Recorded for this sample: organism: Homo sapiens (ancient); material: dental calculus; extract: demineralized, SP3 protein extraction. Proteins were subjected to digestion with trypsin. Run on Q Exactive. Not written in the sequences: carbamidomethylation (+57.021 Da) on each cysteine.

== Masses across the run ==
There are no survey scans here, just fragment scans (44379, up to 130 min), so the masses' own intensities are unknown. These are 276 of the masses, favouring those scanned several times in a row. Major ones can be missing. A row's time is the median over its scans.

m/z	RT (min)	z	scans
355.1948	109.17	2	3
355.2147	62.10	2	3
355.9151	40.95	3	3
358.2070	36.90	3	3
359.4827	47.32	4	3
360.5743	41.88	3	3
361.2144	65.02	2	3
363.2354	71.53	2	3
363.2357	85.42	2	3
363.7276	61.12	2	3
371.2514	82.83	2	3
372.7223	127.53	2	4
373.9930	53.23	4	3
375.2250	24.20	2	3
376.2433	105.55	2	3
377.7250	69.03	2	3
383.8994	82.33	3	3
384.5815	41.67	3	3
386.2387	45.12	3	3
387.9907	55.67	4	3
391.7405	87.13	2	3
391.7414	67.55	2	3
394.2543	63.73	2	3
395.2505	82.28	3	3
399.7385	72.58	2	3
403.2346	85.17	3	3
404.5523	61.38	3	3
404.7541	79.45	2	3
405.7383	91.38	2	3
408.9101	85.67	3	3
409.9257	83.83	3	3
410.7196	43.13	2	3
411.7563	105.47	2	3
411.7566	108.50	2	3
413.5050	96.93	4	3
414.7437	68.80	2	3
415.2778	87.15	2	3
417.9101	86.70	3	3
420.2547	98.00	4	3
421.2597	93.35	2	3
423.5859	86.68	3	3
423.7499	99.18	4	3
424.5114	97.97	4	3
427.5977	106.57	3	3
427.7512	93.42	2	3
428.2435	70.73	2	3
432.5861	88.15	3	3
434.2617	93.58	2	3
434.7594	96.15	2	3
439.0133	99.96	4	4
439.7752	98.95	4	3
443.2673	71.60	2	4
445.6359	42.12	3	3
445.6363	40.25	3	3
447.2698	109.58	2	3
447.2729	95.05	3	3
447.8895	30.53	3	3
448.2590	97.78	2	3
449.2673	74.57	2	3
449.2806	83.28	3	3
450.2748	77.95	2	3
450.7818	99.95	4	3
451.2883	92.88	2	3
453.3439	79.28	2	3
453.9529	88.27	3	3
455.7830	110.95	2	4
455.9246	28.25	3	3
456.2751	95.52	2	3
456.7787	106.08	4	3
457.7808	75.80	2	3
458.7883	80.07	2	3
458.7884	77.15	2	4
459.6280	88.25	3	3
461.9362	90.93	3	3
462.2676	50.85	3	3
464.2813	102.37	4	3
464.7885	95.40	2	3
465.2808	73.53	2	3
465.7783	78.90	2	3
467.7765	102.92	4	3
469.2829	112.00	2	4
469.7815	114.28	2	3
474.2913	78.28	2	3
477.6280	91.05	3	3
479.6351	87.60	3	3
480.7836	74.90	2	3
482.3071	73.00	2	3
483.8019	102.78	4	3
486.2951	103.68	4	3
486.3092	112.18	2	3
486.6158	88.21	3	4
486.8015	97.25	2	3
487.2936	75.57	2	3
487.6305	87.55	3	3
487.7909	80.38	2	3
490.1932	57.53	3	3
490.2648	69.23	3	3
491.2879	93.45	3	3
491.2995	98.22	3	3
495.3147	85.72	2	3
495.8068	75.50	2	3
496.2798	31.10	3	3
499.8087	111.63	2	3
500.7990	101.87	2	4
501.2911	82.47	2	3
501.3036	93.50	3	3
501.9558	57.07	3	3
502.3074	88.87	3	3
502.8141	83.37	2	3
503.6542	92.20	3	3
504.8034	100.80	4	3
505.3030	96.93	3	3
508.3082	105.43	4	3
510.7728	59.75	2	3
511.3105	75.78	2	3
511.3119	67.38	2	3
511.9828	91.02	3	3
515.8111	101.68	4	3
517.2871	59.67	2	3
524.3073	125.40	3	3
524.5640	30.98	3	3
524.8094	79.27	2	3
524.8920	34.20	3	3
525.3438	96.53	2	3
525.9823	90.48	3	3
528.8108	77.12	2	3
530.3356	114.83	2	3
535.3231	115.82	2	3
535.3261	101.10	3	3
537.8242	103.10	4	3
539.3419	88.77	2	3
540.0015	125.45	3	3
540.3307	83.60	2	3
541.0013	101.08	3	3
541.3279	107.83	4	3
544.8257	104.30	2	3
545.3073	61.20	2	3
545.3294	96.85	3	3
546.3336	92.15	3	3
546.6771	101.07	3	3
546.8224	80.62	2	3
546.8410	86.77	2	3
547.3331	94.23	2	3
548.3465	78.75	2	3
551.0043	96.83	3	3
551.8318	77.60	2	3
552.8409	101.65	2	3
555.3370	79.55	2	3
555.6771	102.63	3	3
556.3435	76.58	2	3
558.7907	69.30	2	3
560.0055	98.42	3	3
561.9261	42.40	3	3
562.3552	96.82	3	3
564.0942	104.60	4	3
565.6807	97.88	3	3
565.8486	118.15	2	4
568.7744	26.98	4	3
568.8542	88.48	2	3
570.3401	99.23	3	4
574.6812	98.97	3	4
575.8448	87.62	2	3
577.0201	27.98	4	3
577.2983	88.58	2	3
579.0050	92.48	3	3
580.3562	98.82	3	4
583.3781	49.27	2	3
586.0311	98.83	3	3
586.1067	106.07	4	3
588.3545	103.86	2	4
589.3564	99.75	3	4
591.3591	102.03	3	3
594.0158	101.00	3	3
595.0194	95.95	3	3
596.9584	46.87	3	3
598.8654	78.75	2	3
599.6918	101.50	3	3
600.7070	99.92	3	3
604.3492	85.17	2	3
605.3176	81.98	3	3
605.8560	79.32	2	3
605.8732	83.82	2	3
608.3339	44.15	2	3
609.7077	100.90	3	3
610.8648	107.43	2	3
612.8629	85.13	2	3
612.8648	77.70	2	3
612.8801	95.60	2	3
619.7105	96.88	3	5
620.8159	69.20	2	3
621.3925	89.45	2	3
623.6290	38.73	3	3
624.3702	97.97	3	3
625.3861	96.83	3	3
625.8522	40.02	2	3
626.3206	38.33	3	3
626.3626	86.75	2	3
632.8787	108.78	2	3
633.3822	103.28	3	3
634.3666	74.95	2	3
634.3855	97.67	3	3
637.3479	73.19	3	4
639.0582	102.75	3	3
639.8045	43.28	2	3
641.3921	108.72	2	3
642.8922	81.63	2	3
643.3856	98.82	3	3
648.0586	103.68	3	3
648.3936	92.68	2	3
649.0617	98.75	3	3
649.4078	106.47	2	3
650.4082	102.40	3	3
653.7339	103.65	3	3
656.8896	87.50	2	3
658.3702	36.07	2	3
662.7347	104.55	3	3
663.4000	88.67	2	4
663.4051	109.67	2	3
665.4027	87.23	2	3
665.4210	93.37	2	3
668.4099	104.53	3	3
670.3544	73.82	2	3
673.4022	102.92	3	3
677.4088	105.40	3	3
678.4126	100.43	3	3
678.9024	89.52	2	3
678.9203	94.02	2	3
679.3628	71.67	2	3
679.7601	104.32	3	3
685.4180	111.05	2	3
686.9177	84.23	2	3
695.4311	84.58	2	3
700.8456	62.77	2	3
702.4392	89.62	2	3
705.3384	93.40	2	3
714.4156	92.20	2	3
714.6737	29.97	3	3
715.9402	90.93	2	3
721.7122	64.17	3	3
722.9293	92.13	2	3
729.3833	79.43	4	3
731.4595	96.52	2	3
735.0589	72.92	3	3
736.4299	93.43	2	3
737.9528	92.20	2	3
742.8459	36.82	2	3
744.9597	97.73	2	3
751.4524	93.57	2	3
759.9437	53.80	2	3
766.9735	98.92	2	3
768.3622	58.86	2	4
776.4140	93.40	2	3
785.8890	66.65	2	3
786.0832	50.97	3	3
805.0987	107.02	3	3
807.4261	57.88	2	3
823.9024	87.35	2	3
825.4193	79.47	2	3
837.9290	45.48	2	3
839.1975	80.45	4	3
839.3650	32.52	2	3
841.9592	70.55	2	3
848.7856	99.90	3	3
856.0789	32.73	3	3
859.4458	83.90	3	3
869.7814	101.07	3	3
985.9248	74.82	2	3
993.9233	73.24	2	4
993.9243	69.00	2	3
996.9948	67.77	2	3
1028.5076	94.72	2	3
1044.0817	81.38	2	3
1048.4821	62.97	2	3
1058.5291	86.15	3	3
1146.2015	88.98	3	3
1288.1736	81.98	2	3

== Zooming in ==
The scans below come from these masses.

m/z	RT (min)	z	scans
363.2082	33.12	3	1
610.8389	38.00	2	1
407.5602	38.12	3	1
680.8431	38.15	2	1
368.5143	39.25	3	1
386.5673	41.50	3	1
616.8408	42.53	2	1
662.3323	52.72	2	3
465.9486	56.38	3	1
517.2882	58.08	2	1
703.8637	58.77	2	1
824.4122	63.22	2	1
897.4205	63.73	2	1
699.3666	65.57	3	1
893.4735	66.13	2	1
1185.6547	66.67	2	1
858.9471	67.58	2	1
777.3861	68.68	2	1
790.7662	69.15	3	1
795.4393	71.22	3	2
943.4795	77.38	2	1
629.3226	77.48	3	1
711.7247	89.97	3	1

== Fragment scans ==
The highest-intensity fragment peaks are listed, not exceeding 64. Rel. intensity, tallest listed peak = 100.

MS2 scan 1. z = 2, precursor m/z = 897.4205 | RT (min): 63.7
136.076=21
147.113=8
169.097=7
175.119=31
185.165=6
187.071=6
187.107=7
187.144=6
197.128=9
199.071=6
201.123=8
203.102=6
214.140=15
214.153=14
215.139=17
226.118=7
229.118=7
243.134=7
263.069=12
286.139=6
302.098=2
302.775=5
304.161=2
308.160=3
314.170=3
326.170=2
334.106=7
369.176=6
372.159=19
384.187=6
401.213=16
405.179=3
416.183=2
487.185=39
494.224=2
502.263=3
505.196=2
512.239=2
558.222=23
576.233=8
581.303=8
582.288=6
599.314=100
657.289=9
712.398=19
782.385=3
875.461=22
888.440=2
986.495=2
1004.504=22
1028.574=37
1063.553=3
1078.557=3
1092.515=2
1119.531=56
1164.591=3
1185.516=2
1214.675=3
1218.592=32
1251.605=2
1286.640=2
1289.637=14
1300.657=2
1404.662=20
Peak assignments:
- y5, 599.314
- y9, 1119.531
- b4-H2O, 487.185
- y10, 1218.592
- y1, 175.119
- b5-H2O, 558.222
- y7, 875.461
- y8, 1004.504
- immonium Y, 136.076
- y12, 1404.662
- y6, 712.398
- b3-H2O, 372.159
- a2, 215.139
- y3, 401.213
- y11, 1289.637
- int M[Oxidation]D, 263.069
- b6-H2O, 657.289
- b5, 576.233
- y5-H2O, 581.303
- b2, 243.134
- int M[Oxidation]DA, 334.106
- y3-NH3, 384.187
- int DAV, 286.139
- y5-NH3, 582.288
- int DA, 187.071
- y4, 502.263
- b3-CH4SO, 326.170
- y2, 304.161
- y8-H2O, 986.495
- b4, 505.196
Rank 1: ELM[Oxidation]DAVDEYIPTPER - 0.99

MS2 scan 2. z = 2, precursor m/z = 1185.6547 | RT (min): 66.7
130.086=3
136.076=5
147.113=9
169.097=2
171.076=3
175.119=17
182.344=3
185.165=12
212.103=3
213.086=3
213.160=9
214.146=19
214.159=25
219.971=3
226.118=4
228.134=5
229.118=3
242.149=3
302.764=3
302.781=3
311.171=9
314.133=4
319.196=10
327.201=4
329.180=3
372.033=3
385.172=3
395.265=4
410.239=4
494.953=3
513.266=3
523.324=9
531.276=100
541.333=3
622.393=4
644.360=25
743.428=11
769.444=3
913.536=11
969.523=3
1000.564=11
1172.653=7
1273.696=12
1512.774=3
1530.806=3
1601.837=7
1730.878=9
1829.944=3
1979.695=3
Peak assignments:
- y5, 531.276
- y6, 644.360
- a2, 185.165
- y13, 1273.696
- y10, 1000.564
- y7, 743.428
- y9, 913.536
- y3, 319.196
- y1, 147.113
- y17, 1730.878
- b2, 213.160
- int VQT-H2O, 311.171
- b5-H2O, 523.324
- y16, 1601.837
- y12, 1172.653
- int VQ, 228.134
- b6-H2O, 622.393
- int VVQ, 327.201
- int PDT, 314.133
- int PD, 213.086
- y15, 1530.806
- b9, 969.523
- int PDTA, 385.172
- b5, 541.333
- y5-H2O, 513.266
- b7, 769.444
- y1-NH3, 130.086
- y18, 1829.944
- int VQT, 329.180
- int VE, 229.118
Rank 1: IVVQTVEAEQTTASGLVIPDTAK - 0.90

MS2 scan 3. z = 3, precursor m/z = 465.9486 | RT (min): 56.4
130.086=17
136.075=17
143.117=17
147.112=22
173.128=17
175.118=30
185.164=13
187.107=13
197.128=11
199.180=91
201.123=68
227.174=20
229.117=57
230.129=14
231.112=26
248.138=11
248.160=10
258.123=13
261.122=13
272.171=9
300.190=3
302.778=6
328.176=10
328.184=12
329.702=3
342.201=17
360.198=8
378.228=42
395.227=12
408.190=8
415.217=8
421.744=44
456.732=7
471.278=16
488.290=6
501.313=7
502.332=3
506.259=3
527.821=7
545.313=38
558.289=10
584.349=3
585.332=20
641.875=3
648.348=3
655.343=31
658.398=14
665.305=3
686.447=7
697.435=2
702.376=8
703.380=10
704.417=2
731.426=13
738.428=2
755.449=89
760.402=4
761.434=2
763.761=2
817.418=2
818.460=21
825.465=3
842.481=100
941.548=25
Peak assignments:
- y8, 842.481
- a2, 199.180
- y7, 755.449
- int ID-CO, 201.123
- int ID, 229.117
- y8^2, 421.744
- y7^2, 378.228
- y5, 545.313
- y1, 175.118
- y9, 941.548
- y11^2, 585.332
- b2, 227.174
- b3, 342.201
- y9^2, 471.278
- y6, 658.398
- int VS, 187.107
- int DLV, 328.184
- y3, 360.198
- int DLVS, 415.217
- y10^2, 527.821
- y4, 488.290
- int LVS, 300.190
- y6^2, 329.702
- y12^2, 641.875
Rank 1: IIDLVSPIGKGQR - 0.99

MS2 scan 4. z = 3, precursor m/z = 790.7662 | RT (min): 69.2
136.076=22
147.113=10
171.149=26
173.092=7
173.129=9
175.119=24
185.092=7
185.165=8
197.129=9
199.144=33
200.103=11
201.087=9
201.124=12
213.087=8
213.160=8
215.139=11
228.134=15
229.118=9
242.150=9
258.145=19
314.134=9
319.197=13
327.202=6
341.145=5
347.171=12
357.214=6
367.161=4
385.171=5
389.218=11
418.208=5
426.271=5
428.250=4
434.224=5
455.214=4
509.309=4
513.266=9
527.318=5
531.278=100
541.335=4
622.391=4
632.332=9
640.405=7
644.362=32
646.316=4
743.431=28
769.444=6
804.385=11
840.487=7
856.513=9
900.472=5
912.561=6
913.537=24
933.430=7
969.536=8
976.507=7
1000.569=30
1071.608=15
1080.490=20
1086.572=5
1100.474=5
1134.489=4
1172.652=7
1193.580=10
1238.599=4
The same neutral mass as scan 2, at another charge, but 2 min later. The peaks in common include scan 2's y1, y3, y5, y6, y7, y9, y10 and y12.
Peak assignments:
- y5, 531.278
- int VV, 199.144
- y6, 644.362
- y10, 1000.569
- y7, 743.431
- int VV-CO, 171.149
- y9, 913.537
- int SGL, 258.145
- y11, 1071.608
- int VQ, 228.134
- y3, 319.197
- y2-NH3, 201.124
- y1, 147.113
- int PDT, 314.134
- y5-H2O, 513.266
- y8, 856.513
- int EA, 201.087
- int VE, 229.118
- b2, 213.160
- a2, 185.165
- int PD, 213.087
- b9, 969.536
- b6, 640.405
- b8, 840.487
- int TA, 173.092
- int PD-CO, 185.092
- y12, 1172.652
- b7, 769.444
- int SGLV, 357.214
- int VVQ, 327.202
- int PDTA, 385.171
- y4, 434.224
- b5, 541.335
- int VVQT, 428.250
- b6-H2O, 622.391
Rank 1: IVVQTVEAEQTTASGLVIPDTAK - 0.99

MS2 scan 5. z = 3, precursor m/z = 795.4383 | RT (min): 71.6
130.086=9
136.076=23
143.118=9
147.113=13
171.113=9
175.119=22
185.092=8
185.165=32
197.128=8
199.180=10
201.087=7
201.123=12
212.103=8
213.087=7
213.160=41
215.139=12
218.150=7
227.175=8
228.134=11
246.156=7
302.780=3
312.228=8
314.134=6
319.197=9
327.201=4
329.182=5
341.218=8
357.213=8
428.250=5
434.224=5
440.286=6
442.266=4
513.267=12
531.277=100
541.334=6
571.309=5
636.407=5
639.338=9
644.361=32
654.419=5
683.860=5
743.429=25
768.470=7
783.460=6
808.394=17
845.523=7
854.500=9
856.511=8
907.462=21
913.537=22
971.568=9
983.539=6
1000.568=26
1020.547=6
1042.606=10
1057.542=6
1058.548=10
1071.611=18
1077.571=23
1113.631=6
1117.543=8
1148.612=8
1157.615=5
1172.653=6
Peak assignments:
- y5, 531.277
- b2, 213.160
- a2, 185.165
- y6, 644.361
- y10, 1000.568
- y7, 743.429
- y21-H2O^2, 1077.571
- y9, 913.537
- y11, 1071.611
- y1, 147.113
- y2-NH3, 201.123
- y5-H2O, 513.267
- int VQ, 228.134
- y3, 319.197
- int GL, 171.113
- int GL-CO, 143.118
- b8, 854.500
- y1-NH3, 130.086
- int PD-CO, 185.092
- y8, 856.511
- int SGLV, 357.213
- b3, 312.228
- y2, 218.150
- int AE, 201.087
- int PD, 213.087
- b7, 783.460
- int PDT, 314.134
- y12, 1172.653
- b5, 541.334
- b9, 983.539
- b4, 440.286
- int VQT, 329.182
- y4, 434.224
- int VVQT, 428.250
- int VVQ, 327.201
Rank 1: IVVQTVE[Methyl]AEQTTASGLVIPDTAK - 0.30

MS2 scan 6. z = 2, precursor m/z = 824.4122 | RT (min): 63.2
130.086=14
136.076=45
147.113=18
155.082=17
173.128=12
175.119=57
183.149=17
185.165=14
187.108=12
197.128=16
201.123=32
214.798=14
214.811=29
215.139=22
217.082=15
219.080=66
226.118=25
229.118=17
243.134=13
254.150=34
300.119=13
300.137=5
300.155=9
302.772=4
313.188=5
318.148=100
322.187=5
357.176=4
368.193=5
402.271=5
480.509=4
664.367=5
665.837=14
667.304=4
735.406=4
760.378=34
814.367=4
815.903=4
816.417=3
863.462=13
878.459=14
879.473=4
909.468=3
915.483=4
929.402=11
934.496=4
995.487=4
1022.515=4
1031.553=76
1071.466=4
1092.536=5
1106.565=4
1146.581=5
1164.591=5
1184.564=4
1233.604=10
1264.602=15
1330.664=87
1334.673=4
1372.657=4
Peak assignments:
- b3, 318.148
- y14, 1330.664
- y11, 1031.553
- b2, 219.080
- b3-CH4SO, 254.150
- int PAG, 226.118
- y1, 147.113
- b2-CH4SO, 155.082
- int VP, 197.128
- y1-NH3, 130.086
- y14^2, 665.837
- y9, 863.462
- int PSD, 300.119
- y13, 1233.604
- b3-H2O, 300.137
- int PAGAA, 368.193
- y6, 664.367
- y12, 1146.581
- y4, 402.271
- y10, 934.496
- y7, 735.406
Rank 1: M[Oxidation]AVPSDPAGAAFDAALK - 0.90

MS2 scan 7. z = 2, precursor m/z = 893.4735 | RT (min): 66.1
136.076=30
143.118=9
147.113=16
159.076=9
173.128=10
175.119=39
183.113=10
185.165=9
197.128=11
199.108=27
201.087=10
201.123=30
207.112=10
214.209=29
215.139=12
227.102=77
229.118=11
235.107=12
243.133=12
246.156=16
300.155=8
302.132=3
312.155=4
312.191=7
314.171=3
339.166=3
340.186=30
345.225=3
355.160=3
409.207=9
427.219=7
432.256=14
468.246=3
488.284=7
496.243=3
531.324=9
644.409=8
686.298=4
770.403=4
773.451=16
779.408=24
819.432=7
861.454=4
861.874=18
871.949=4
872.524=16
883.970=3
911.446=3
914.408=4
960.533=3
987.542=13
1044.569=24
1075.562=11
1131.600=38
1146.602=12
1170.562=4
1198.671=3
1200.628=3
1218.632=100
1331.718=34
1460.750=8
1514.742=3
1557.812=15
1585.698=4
Peak assignments:
- y12, 1218.632
- int PE, 227.102
- y1, 175.119
- y11, 1131.600
- y13, 1331.718
- a2, 201.123
- int PEL, 340.186
- int PE-CO, 199.108
- y10, 1044.569
- y15^2, 779.408
- y7, 773.451
- y2, 246.156
- y8, 872.524
- y15, 1557.812
- y4, 432.256
- y9, 987.542
- int EL, 243.133
- int EL-CO, 215.139
- int VP, 197.128
- b2, 229.118
- y5, 531.324
- y6, 644.409
- y14, 1460.750
- int PELS, 427.219
- b9, 914.408
- y15-H2O^2, 770.403
- y3, 345.225
- y12-H2O, 1200.628
Rank 1: EVPELSSGDVEIVSVAR - 0.45 or EVPEISSGDVEIVSVAR - 0.45
Mass alone cannot separate the I and L versions.

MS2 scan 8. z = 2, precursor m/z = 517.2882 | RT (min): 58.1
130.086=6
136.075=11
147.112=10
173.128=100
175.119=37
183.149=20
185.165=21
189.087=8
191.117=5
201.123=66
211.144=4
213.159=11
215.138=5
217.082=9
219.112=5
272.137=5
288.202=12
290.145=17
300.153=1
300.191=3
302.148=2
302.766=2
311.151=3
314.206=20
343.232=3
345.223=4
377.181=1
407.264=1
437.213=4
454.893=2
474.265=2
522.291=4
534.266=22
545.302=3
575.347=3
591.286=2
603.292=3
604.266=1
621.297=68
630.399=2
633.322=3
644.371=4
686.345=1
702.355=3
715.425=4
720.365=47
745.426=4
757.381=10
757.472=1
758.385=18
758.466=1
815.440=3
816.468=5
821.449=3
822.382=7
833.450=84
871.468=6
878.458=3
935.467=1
Peak assignments:
- a2, 173.128
- y7, 833.450
- y5, 621.297
- b2, 201.123
- y6, 720.365
- y1, 175.119
- y4, 534.266
- int VL-CO, 185.165
- b3, 314.206
- y2, 290.145
- int VL, 213.159
- y2-H2O, 272.137
- y3, 437.213
- y6-H2O, 702.355
- int LVS, 300.191
- y7-H2O, 815.440
- y5^2, 311.151
- y5-H2O, 603.292
- y5-H2O^2, 302.148
- y5-NH3, 604.266
Rank 1: TVLVSPFDR - 0.99

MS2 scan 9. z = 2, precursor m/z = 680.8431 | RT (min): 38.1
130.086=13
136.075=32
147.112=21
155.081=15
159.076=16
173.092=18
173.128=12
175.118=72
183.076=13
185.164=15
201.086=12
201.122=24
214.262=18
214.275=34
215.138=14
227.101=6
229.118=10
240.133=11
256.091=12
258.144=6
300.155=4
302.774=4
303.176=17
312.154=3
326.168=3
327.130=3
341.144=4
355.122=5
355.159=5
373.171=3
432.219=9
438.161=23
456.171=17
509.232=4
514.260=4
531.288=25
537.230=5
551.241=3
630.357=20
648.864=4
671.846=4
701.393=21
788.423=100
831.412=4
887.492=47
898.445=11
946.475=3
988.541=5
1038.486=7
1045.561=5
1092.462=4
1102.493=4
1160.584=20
Peak assignments:
- y7, 788.423
- y1, 175.118
- y8, 887.492
- y4, 531.288
- int TV, 201.122
- y6, 701.393
- y5, 630.357
- y11, 1160.584
- a2, 173.092
- y2, 303.176
- b5-H2O, 456.171
- int GT, 159.076
- b2-H2O, 183.076
- int TV-CO, 173.128
- b2, 201.086
- int GTV-H2O, 240.133
- int VE, 229.118
- y3, 432.219
- int GTV, 258.144
- y9, 988.541
- b4-H2O, 355.122
- y10, 1045.561
- y4-NH3, 514.260
- int DGTV, 373.171
Rank 1: EADGTVSAVVEQR - 0.99

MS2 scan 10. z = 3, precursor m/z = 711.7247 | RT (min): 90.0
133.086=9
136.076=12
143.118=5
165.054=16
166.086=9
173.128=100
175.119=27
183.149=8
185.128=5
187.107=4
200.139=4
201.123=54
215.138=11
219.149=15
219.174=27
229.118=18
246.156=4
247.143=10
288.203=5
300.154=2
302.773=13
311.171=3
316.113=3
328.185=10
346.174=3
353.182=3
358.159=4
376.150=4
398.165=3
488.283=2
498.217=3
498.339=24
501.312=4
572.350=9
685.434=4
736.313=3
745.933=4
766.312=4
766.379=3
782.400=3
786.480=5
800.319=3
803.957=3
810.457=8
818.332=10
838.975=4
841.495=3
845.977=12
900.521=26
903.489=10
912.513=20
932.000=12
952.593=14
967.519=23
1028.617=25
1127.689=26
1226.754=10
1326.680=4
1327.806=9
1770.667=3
Peak assignments:
- a2, 173.128
- b2, 201.123
- y1, 175.119
- y9, 900.521
- y11, 1127.689
- y10, 1028.617
- immonium Y, 136.076
- y16^2, 845.977
- int TL, 215.138
- y12, 1226.754
- y6, 572.350
- y13, 1327.806
- y15^2, 810.457
- int LA, 185.128
- y8, 786.480
- y14^2, 745.933
- y2, 246.156
- y7, 685.434
- y5, 501.312
- b4-H2O, 311.171
Rank 1: SLAGNAEYTVVKNTLAAIAAR - 0.99

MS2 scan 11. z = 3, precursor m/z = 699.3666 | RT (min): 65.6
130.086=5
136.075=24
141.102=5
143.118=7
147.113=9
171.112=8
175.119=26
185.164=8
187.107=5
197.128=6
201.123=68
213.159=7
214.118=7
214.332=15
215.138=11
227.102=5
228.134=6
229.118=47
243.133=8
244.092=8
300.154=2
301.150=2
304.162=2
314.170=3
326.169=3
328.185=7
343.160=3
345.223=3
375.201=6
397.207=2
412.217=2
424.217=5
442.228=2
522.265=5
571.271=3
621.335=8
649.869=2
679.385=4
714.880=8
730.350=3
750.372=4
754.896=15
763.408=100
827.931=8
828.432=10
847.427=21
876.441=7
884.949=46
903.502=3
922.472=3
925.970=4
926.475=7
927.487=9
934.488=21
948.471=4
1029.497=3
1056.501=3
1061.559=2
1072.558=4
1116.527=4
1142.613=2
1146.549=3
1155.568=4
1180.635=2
Peak assignments:
- y13^2, 763.408
- a2, 201.123
- b2, 229.118
- y15^2, 884.949
- y1, 175.119
- y7, 847.427
- y16^2, 934.488
- y13-NH3^2, 754.896
- int LT, 215.138
- y14^2+i, 828.432
- int LV-CO, 185.164
- y14^2, 827.931
- int NE, 244.092
- y5, 621.335
- y12^2, 714.880
- y15-NH3^2, 876.441
- b3, 328.185
- int VN, 214.118
- y16-NH3^2+i, 926.475
- int LV, 213.159
- y3, 375.201
- int LT-H2O, 197.128
- int EP, 227.102
- y7^2, 424.217
- y4, 522.265
- y6, 750.372
- int PPNRLT, 679.385
- y8, 948.471
- y16-NH3^2, 925.970
- int VNE, 343.160
- int PEV, 326.169
- b5, 571.271
- b4, 442.228
- y2, 304.162
- y9, 1061.559
Rank 1: DLVNEPPNRLTPEVFAER - 0.99

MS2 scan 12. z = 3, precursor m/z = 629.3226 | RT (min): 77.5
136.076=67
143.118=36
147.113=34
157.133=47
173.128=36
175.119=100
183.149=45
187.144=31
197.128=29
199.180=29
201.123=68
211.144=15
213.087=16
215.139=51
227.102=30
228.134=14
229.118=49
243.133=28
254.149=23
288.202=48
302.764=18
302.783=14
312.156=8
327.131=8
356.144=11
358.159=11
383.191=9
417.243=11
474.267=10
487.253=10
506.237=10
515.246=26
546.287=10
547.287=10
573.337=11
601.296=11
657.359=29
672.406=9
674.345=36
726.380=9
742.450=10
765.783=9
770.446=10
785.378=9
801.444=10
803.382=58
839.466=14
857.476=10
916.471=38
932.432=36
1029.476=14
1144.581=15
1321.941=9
Peak assignments:
- y1, 175.119
- y6, 803.382
- y2, 288.202
- a2, 183.149
- y5, 674.345
- y7, 932.432
- b6, 657.359
- y8^2, 515.246
- b2, 211.144
- y8, 1029.476
- b8-H2O, 839.466
- y3, 417.243
- int PEE, 356.144
- int PLFE, 487.253
- a7, 742.450
- b8, 857.476
- b7, 770.446
- y4, 546.287
- y8-H2O^2, 506.237
- y6-H2O, 785.378
Rank 1: IPLFEGLSPEEQEELR - 0.99

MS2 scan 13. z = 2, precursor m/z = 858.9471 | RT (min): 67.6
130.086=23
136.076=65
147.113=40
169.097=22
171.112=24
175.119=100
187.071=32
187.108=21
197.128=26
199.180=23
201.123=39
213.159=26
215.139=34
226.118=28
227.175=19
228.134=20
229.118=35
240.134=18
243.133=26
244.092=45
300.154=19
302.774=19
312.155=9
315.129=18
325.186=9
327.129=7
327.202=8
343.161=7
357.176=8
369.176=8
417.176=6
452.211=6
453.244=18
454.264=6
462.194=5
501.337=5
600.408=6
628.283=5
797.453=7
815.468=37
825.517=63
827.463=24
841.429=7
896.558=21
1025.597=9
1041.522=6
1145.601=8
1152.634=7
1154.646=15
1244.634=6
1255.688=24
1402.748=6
Peak assignments:
- y7, 825.517
- b3, 244.092
- y1, 147.113
- y11, 1255.688
- y1-NH3, 130.086
- y8, 896.558
- int PQVQ, 453.244
- b4, 315.129
- y10, 1154.646
- y9, 1025.597
- int PQV, 325.186
- y5, 600.408
- y12, 1402.748
- y4, 501.337
- b5, 462.194
Rank 1: GAN[Deamidated]AFTEEAPQVQLLK - 0.95

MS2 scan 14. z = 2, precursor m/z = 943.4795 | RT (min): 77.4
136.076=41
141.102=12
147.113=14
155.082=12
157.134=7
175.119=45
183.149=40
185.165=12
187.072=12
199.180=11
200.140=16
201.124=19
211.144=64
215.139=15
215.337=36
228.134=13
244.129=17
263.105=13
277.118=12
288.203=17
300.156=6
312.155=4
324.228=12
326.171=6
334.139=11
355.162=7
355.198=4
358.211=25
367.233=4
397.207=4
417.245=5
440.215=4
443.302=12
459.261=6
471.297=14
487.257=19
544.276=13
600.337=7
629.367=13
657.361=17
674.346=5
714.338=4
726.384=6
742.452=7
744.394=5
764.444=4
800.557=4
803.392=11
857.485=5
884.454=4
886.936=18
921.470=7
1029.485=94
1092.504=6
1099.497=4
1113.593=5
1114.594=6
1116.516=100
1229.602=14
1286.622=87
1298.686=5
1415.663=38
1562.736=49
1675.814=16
Same neutral mass as scan 12, at another charge and at about the same time. Shared peaks include scan 12's b2, b6, y1, y2, y3, y5, y6 and y8.
Peak assignments:
- y9, 1116.516
- y8, 1029.485
- y11, 1286.622
- b2, 211.144
- y13, 1562.736
- y1, 175.119
- a2, 183.149
- y12, 1415.663
- int PLF, 358.211
- int PLFE, 487.257
- int LS, 201.124
- y15^2, 886.936
- y2, 288.203
- b6, 657.361
- y14, 1675.814
- y10, 1229.602
- b4, 471.297
- int PLFEG, 544.276
- a6, 629.367
- int EG, 187.072
- b3, 324.228
- a4, 443.302
- int FE, 277.118
- int FEG, 334.139
- y6, 803.392
- b5, 600.337
- int EGL, 300.156
- y3, 417.245
- y5, 674.346
- y9-NH3, 1099.497
- int GLSP, 355.198
Rank 1: IPLFEGLSPEEQEELR - 0.99

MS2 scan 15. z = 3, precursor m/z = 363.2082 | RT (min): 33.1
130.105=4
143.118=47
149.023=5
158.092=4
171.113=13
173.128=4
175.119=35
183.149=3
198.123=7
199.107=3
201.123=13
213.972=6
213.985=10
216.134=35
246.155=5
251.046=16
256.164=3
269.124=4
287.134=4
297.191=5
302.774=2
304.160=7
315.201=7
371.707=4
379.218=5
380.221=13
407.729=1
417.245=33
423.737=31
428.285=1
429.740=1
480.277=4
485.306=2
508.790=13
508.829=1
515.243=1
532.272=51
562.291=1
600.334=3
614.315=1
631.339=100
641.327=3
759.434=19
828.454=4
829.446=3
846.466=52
Peak assignments:
- y5, 631.339
- y7, 846.466
- y4, 532.272
- int GI-CO, 143.118
- int SK, 216.134
- y1, 175.119
- y3, 417.245
- y7^2, 423.737
- y6, 759.434
- int GI, 171.113
- int IS, 201.123
- y6^2, 380.221
- y9^2, 508.790
- y2, 304.160
- int SK-H2O, 198.123
- int SKV, 315.201
- int SKV-H2O, 297.191
- y6-NH3^2, 371.707
- y8^2, 480.277
- y1-NH3, 158.092
- int IS-CO, 173.128
- y7-H2O, 828.454
- y2-NH3, 287.134
- y7-NH3, 829.446
- y5-NH3, 614.315
- y4-NH3, 515.243
- int ISKV, 428.285
Rank 1: AGISKVDIER - 0.99

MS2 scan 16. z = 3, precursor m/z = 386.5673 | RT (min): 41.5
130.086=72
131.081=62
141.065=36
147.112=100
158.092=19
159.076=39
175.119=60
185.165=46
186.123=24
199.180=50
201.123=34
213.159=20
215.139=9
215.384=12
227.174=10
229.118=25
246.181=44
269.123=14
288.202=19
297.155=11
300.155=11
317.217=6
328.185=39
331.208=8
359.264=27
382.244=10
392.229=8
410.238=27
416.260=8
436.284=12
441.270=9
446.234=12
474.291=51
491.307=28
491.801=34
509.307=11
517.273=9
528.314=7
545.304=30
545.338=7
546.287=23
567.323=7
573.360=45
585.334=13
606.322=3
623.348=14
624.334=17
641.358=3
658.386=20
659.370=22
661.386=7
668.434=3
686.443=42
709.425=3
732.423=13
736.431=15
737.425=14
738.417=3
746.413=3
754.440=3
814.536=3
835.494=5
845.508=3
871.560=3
Peak assignments:
- y1, 147.112
- y1-NH3, 130.086
- a2, 131.081
- y4, 474.291
- int IV-CO, 185.165
- y5, 573.360
- y2, 246.181
- y6, 686.443
- b2, 159.076
- int IVD, 328.185
- b2-H2O, 141.065
- int DL-CO, 201.123
- y9-NH3^2, 491.801
- y9-H2O^2, 491.307
- y3, 359.264
- int DL, 229.118
- int GK, 186.123
- int IV, 213.159
- b3-H2O, 269.123
- b6, 585.334
- y8^2, 436.284
- int IVDL, 441.270
- b6-H2O, 567.323
- y8, 871.560
- y7, 814.536
- y6-H2O, 668.434
Rank 1: GTQGKIVDLVK - 0.99

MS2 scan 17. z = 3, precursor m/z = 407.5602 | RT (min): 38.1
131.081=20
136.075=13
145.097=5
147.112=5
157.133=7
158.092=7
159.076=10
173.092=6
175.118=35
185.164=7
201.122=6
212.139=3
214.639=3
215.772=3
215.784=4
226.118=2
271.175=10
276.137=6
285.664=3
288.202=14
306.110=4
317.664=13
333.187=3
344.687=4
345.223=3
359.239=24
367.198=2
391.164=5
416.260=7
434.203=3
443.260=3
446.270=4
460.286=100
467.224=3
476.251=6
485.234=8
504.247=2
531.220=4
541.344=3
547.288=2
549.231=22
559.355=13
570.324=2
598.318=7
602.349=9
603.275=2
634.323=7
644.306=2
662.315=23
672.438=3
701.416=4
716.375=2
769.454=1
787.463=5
Peak assignments:
- y4, 460.286
- y1, 175.118
- y3, 359.239
- b6, 662.315
- b5, 549.231
- a2, 131.081
- y2, 288.202
- y5, 559.355
- y2-NH3, 271.175
- b2, 159.076
- b5-CH4SO, 485.234
- y1-NH3, 158.092
- b6-CH4SO, 598.318
- a6, 634.323
- int M[Oxidation]K, 276.137
- int VT, 201.122
- int TA, 173.092
- y7, 787.463
- int TA-CO, 145.097
- int M[Oxidation]KD, 391.164
- b5-H2O, 531.220
- b3, 306.110
- y6, 672.438
- y5-H2O, 541.344
- y4-NH3, 443.260
- b4, 434.203
- int M[Oxidation]KDI, 504.247
- b6-H2O, 644.306
- y7-H2O, 769.454
Rank 1: SAM[Oxidation]KDIVTAIR - 0.99

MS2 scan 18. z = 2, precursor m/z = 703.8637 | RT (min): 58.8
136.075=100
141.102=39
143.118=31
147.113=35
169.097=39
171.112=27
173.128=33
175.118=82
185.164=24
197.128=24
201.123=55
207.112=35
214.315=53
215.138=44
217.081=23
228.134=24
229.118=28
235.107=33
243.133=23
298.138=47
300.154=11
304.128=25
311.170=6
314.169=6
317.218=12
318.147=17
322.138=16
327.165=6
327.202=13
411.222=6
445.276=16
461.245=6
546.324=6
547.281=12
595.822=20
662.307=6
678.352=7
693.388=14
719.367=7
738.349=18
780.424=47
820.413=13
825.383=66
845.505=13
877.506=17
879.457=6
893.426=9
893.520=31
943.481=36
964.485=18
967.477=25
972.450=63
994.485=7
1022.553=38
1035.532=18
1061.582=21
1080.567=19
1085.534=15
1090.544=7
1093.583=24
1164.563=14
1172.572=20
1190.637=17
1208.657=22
Peak assignments:
- y2-NH3, 201.123
- y7, 780.424
- int PAE, 298.138
- y9, 1022.553
- y1, 147.113
- y10, 1093.583
- b2, 217.081
- y11^2, 595.822
- y11, 1190.637
- y4, 445.276
- y6, 693.388
- y3, 317.218
- int AEL, 314.169
- y5, 546.324
- int PAEL, 411.222
Rank 1: DTPAELSFTQVAK - 0.99

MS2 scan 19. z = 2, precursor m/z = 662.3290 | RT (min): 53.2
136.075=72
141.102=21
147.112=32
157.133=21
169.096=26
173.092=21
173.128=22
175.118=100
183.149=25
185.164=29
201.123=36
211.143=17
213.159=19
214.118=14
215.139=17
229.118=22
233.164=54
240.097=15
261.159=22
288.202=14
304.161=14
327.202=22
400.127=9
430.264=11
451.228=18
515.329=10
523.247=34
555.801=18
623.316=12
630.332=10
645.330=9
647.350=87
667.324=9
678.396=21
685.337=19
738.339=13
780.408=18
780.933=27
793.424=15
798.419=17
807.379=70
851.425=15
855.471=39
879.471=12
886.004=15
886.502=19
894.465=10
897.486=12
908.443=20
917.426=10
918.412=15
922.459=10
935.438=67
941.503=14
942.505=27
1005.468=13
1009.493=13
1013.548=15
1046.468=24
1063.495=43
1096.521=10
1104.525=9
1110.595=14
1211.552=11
Peak assignments:
- y1, 175.118
- y5, 647.350
- y6, 807.379
- y7, 935.438
- a2, 233.164
- y8, 1063.495
- y8-H2O^2, 523.247
- y8-NH3, 1046.468
- b2, 261.159
- y3, 451.228
- y7-NH3, 918.412
- y2, 304.161
- y7-H2O, 917.426
Rank 1: FLQQCPVFER - 0.99

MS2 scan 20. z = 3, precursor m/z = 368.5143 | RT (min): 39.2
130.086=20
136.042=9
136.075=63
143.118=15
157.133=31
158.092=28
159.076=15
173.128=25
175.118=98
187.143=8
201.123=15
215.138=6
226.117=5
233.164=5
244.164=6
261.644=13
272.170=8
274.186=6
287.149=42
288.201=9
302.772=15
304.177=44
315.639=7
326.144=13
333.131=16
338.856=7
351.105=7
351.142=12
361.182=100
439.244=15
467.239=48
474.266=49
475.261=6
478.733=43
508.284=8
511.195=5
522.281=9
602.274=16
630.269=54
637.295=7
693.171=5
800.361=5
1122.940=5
Peak assignments:
- y3, 361.182
- y1, 175.118
- immonium Y, 136.075
- b4, 630.269
- y4, 474.266
- b3, 467.239
- b2, 304.177
- y7^2, 478.733
- b2-NH3, 287.149
- y1-NH3, 158.092
- a4, 602.274
- a3, 439.244
- b4^2, 315.639
- y5, 637.295
Rank 1: FRYM[Dioxidation]LGER - 0.50 or FRYLM[Dioxidation]GER - 0.25
The order of two neighbouring residues is in doubt.

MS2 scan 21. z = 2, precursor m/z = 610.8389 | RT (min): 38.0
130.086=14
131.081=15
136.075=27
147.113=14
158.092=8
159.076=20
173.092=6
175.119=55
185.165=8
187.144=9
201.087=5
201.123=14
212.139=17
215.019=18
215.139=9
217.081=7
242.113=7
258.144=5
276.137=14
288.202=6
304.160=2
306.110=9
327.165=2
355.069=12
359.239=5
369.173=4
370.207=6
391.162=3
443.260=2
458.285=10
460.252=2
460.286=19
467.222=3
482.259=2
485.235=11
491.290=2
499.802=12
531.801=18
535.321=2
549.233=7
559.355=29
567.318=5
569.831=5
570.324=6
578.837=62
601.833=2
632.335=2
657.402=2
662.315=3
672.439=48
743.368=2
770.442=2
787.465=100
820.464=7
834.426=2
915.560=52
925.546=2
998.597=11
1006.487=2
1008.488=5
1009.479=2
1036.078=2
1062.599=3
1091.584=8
The same neutral mass as scan 17, in a different charge state and at about the same time. Shared peaks include that scan's b6, y1, y2, y3, y4, y5, y6 and y7.
Peak assignments:
- y7, 787.465
- precursor-CH4SO^2, 578.837
- y1, 175.119
- y8, 915.560
- y6, 672.439
- y5, 559.355
- b2, 159.076
- y4, 460.286
- y9^2, 531.801
- a2, 131.081
- int VT, 201.123
- int M[Oxidation]K, 276.137
- y9-CH4SO^2, 499.802
- b5-CH4SO, 485.235
- y9-CH4SO, 998.597
- y8^2, 458.285
- b3, 306.110
- y1-NH3, 158.092
- b3-CH4SO, 242.113
- b5, 549.233
- int TA, 173.092
- b4-CH4SO, 370.207
- y2, 288.202
- y10^2, 567.318
- y3, 359.239
- b6, 662.315
- int M[Oxidation]KD, 391.162
- y9, 1062.599
- y10-CH4SO^2, 535.321
- y4-NH3, 443.260
- precursor-H2O^2, 601.833
- y7-NH3, 770.442
- b7-H2O, 743.368
Rank 1: SAM[Oxidation]KDIVTAIR - 0.99

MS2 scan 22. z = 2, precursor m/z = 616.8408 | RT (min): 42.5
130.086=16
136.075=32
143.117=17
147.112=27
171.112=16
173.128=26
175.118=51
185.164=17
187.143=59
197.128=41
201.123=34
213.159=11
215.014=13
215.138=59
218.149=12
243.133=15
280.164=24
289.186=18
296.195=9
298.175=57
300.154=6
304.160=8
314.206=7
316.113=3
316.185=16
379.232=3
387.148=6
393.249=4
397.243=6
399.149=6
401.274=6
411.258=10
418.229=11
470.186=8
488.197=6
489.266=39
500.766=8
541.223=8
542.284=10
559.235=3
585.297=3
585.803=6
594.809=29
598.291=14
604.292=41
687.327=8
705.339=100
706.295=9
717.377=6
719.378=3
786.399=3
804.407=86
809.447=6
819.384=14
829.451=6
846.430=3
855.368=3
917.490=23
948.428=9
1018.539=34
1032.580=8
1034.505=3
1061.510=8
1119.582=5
Peak assignments: none
Rank 1: no peptide assigned

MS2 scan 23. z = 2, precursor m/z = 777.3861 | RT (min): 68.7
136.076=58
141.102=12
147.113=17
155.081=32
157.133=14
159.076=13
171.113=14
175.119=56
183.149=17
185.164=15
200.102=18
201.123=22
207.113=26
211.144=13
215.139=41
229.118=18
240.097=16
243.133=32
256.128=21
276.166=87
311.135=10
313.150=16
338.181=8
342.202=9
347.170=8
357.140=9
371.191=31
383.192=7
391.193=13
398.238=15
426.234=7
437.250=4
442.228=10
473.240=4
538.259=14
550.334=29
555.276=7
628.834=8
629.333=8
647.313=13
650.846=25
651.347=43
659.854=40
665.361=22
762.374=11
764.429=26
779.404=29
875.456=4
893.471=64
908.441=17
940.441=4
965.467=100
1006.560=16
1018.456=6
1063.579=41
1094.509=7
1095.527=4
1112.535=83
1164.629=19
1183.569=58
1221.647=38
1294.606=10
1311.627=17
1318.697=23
Peak assignments:
- y8, 965.467
- y2, 276.166
- y9, 1112.535
- y10, 1183.569
- y1, 175.119
- y5, 651.347
- a2, 215.139
- b2, 243.133
- b3, 371.191
- y6, 779.404
- int QA, 200.102
- y7, 908.441
- y11, 1311.627
- y4, 538.259
- y3, 391.193
- y11-H2O^2, 647.313
- y6-NH3, 762.374
- y11-NH3, 1294.606
- b4, 442.228
- int QAF, 347.170
Rank 1: LEQAFGEQLFDTR - 0.99
Likely interfering peptide: YAPGTGIEVDLVYR (2+), giving y2 338.181, y3 437.250, y4 550.334, y5 665.361, y6 764.429, y7 893.471, y8 1006.560, y9 1063.579, y10 1164.629, y11 1221.647, y12 1318.697

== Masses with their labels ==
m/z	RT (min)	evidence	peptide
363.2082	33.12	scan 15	AGISKVDIER
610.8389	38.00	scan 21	SAM[Oxidation]KDIVTAIR
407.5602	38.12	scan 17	SAM[Oxidation]KDIVTAIR
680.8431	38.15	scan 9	EADGTVSAVVEQR
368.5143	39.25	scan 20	FRYM[Dioxidation]LGER (uncertain)
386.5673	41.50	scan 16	GTQGKIVDLVK
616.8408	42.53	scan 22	unlabelled
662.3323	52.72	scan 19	FLQQCPVFER
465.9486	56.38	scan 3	IIDLVSPIGKGQR
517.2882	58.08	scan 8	TVLVSPFDR
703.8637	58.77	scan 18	DTPAELSFTQVAK
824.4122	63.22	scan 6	M[Oxidation]AVPSDPAGAAFDAALK
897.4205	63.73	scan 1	ELM[Oxidation]DAVDEYIPTPER
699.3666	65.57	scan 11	DLVNEPPNRLTPEVFAER
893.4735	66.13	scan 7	EVPELSSGDVEIVSVAR (I or L uncertain)
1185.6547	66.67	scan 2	IVVQTVEAEQTTASGLVIPDTAK
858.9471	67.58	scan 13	GAN[Deamidated]AFTEEAPQVQLLK
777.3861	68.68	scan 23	LEQAFGEQLFDTR
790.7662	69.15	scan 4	IVVQTVEAEQTTASGLVIPDTAK
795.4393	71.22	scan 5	IVVQTVE[Methyl]AEQTTASGLVIPDTAK (only a guess)
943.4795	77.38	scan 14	IPLFEGLSPEEQEELR
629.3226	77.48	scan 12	IPLFEGLSPEEQEELR
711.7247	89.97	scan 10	SLAGNAEYTVVKNTLAAIAAR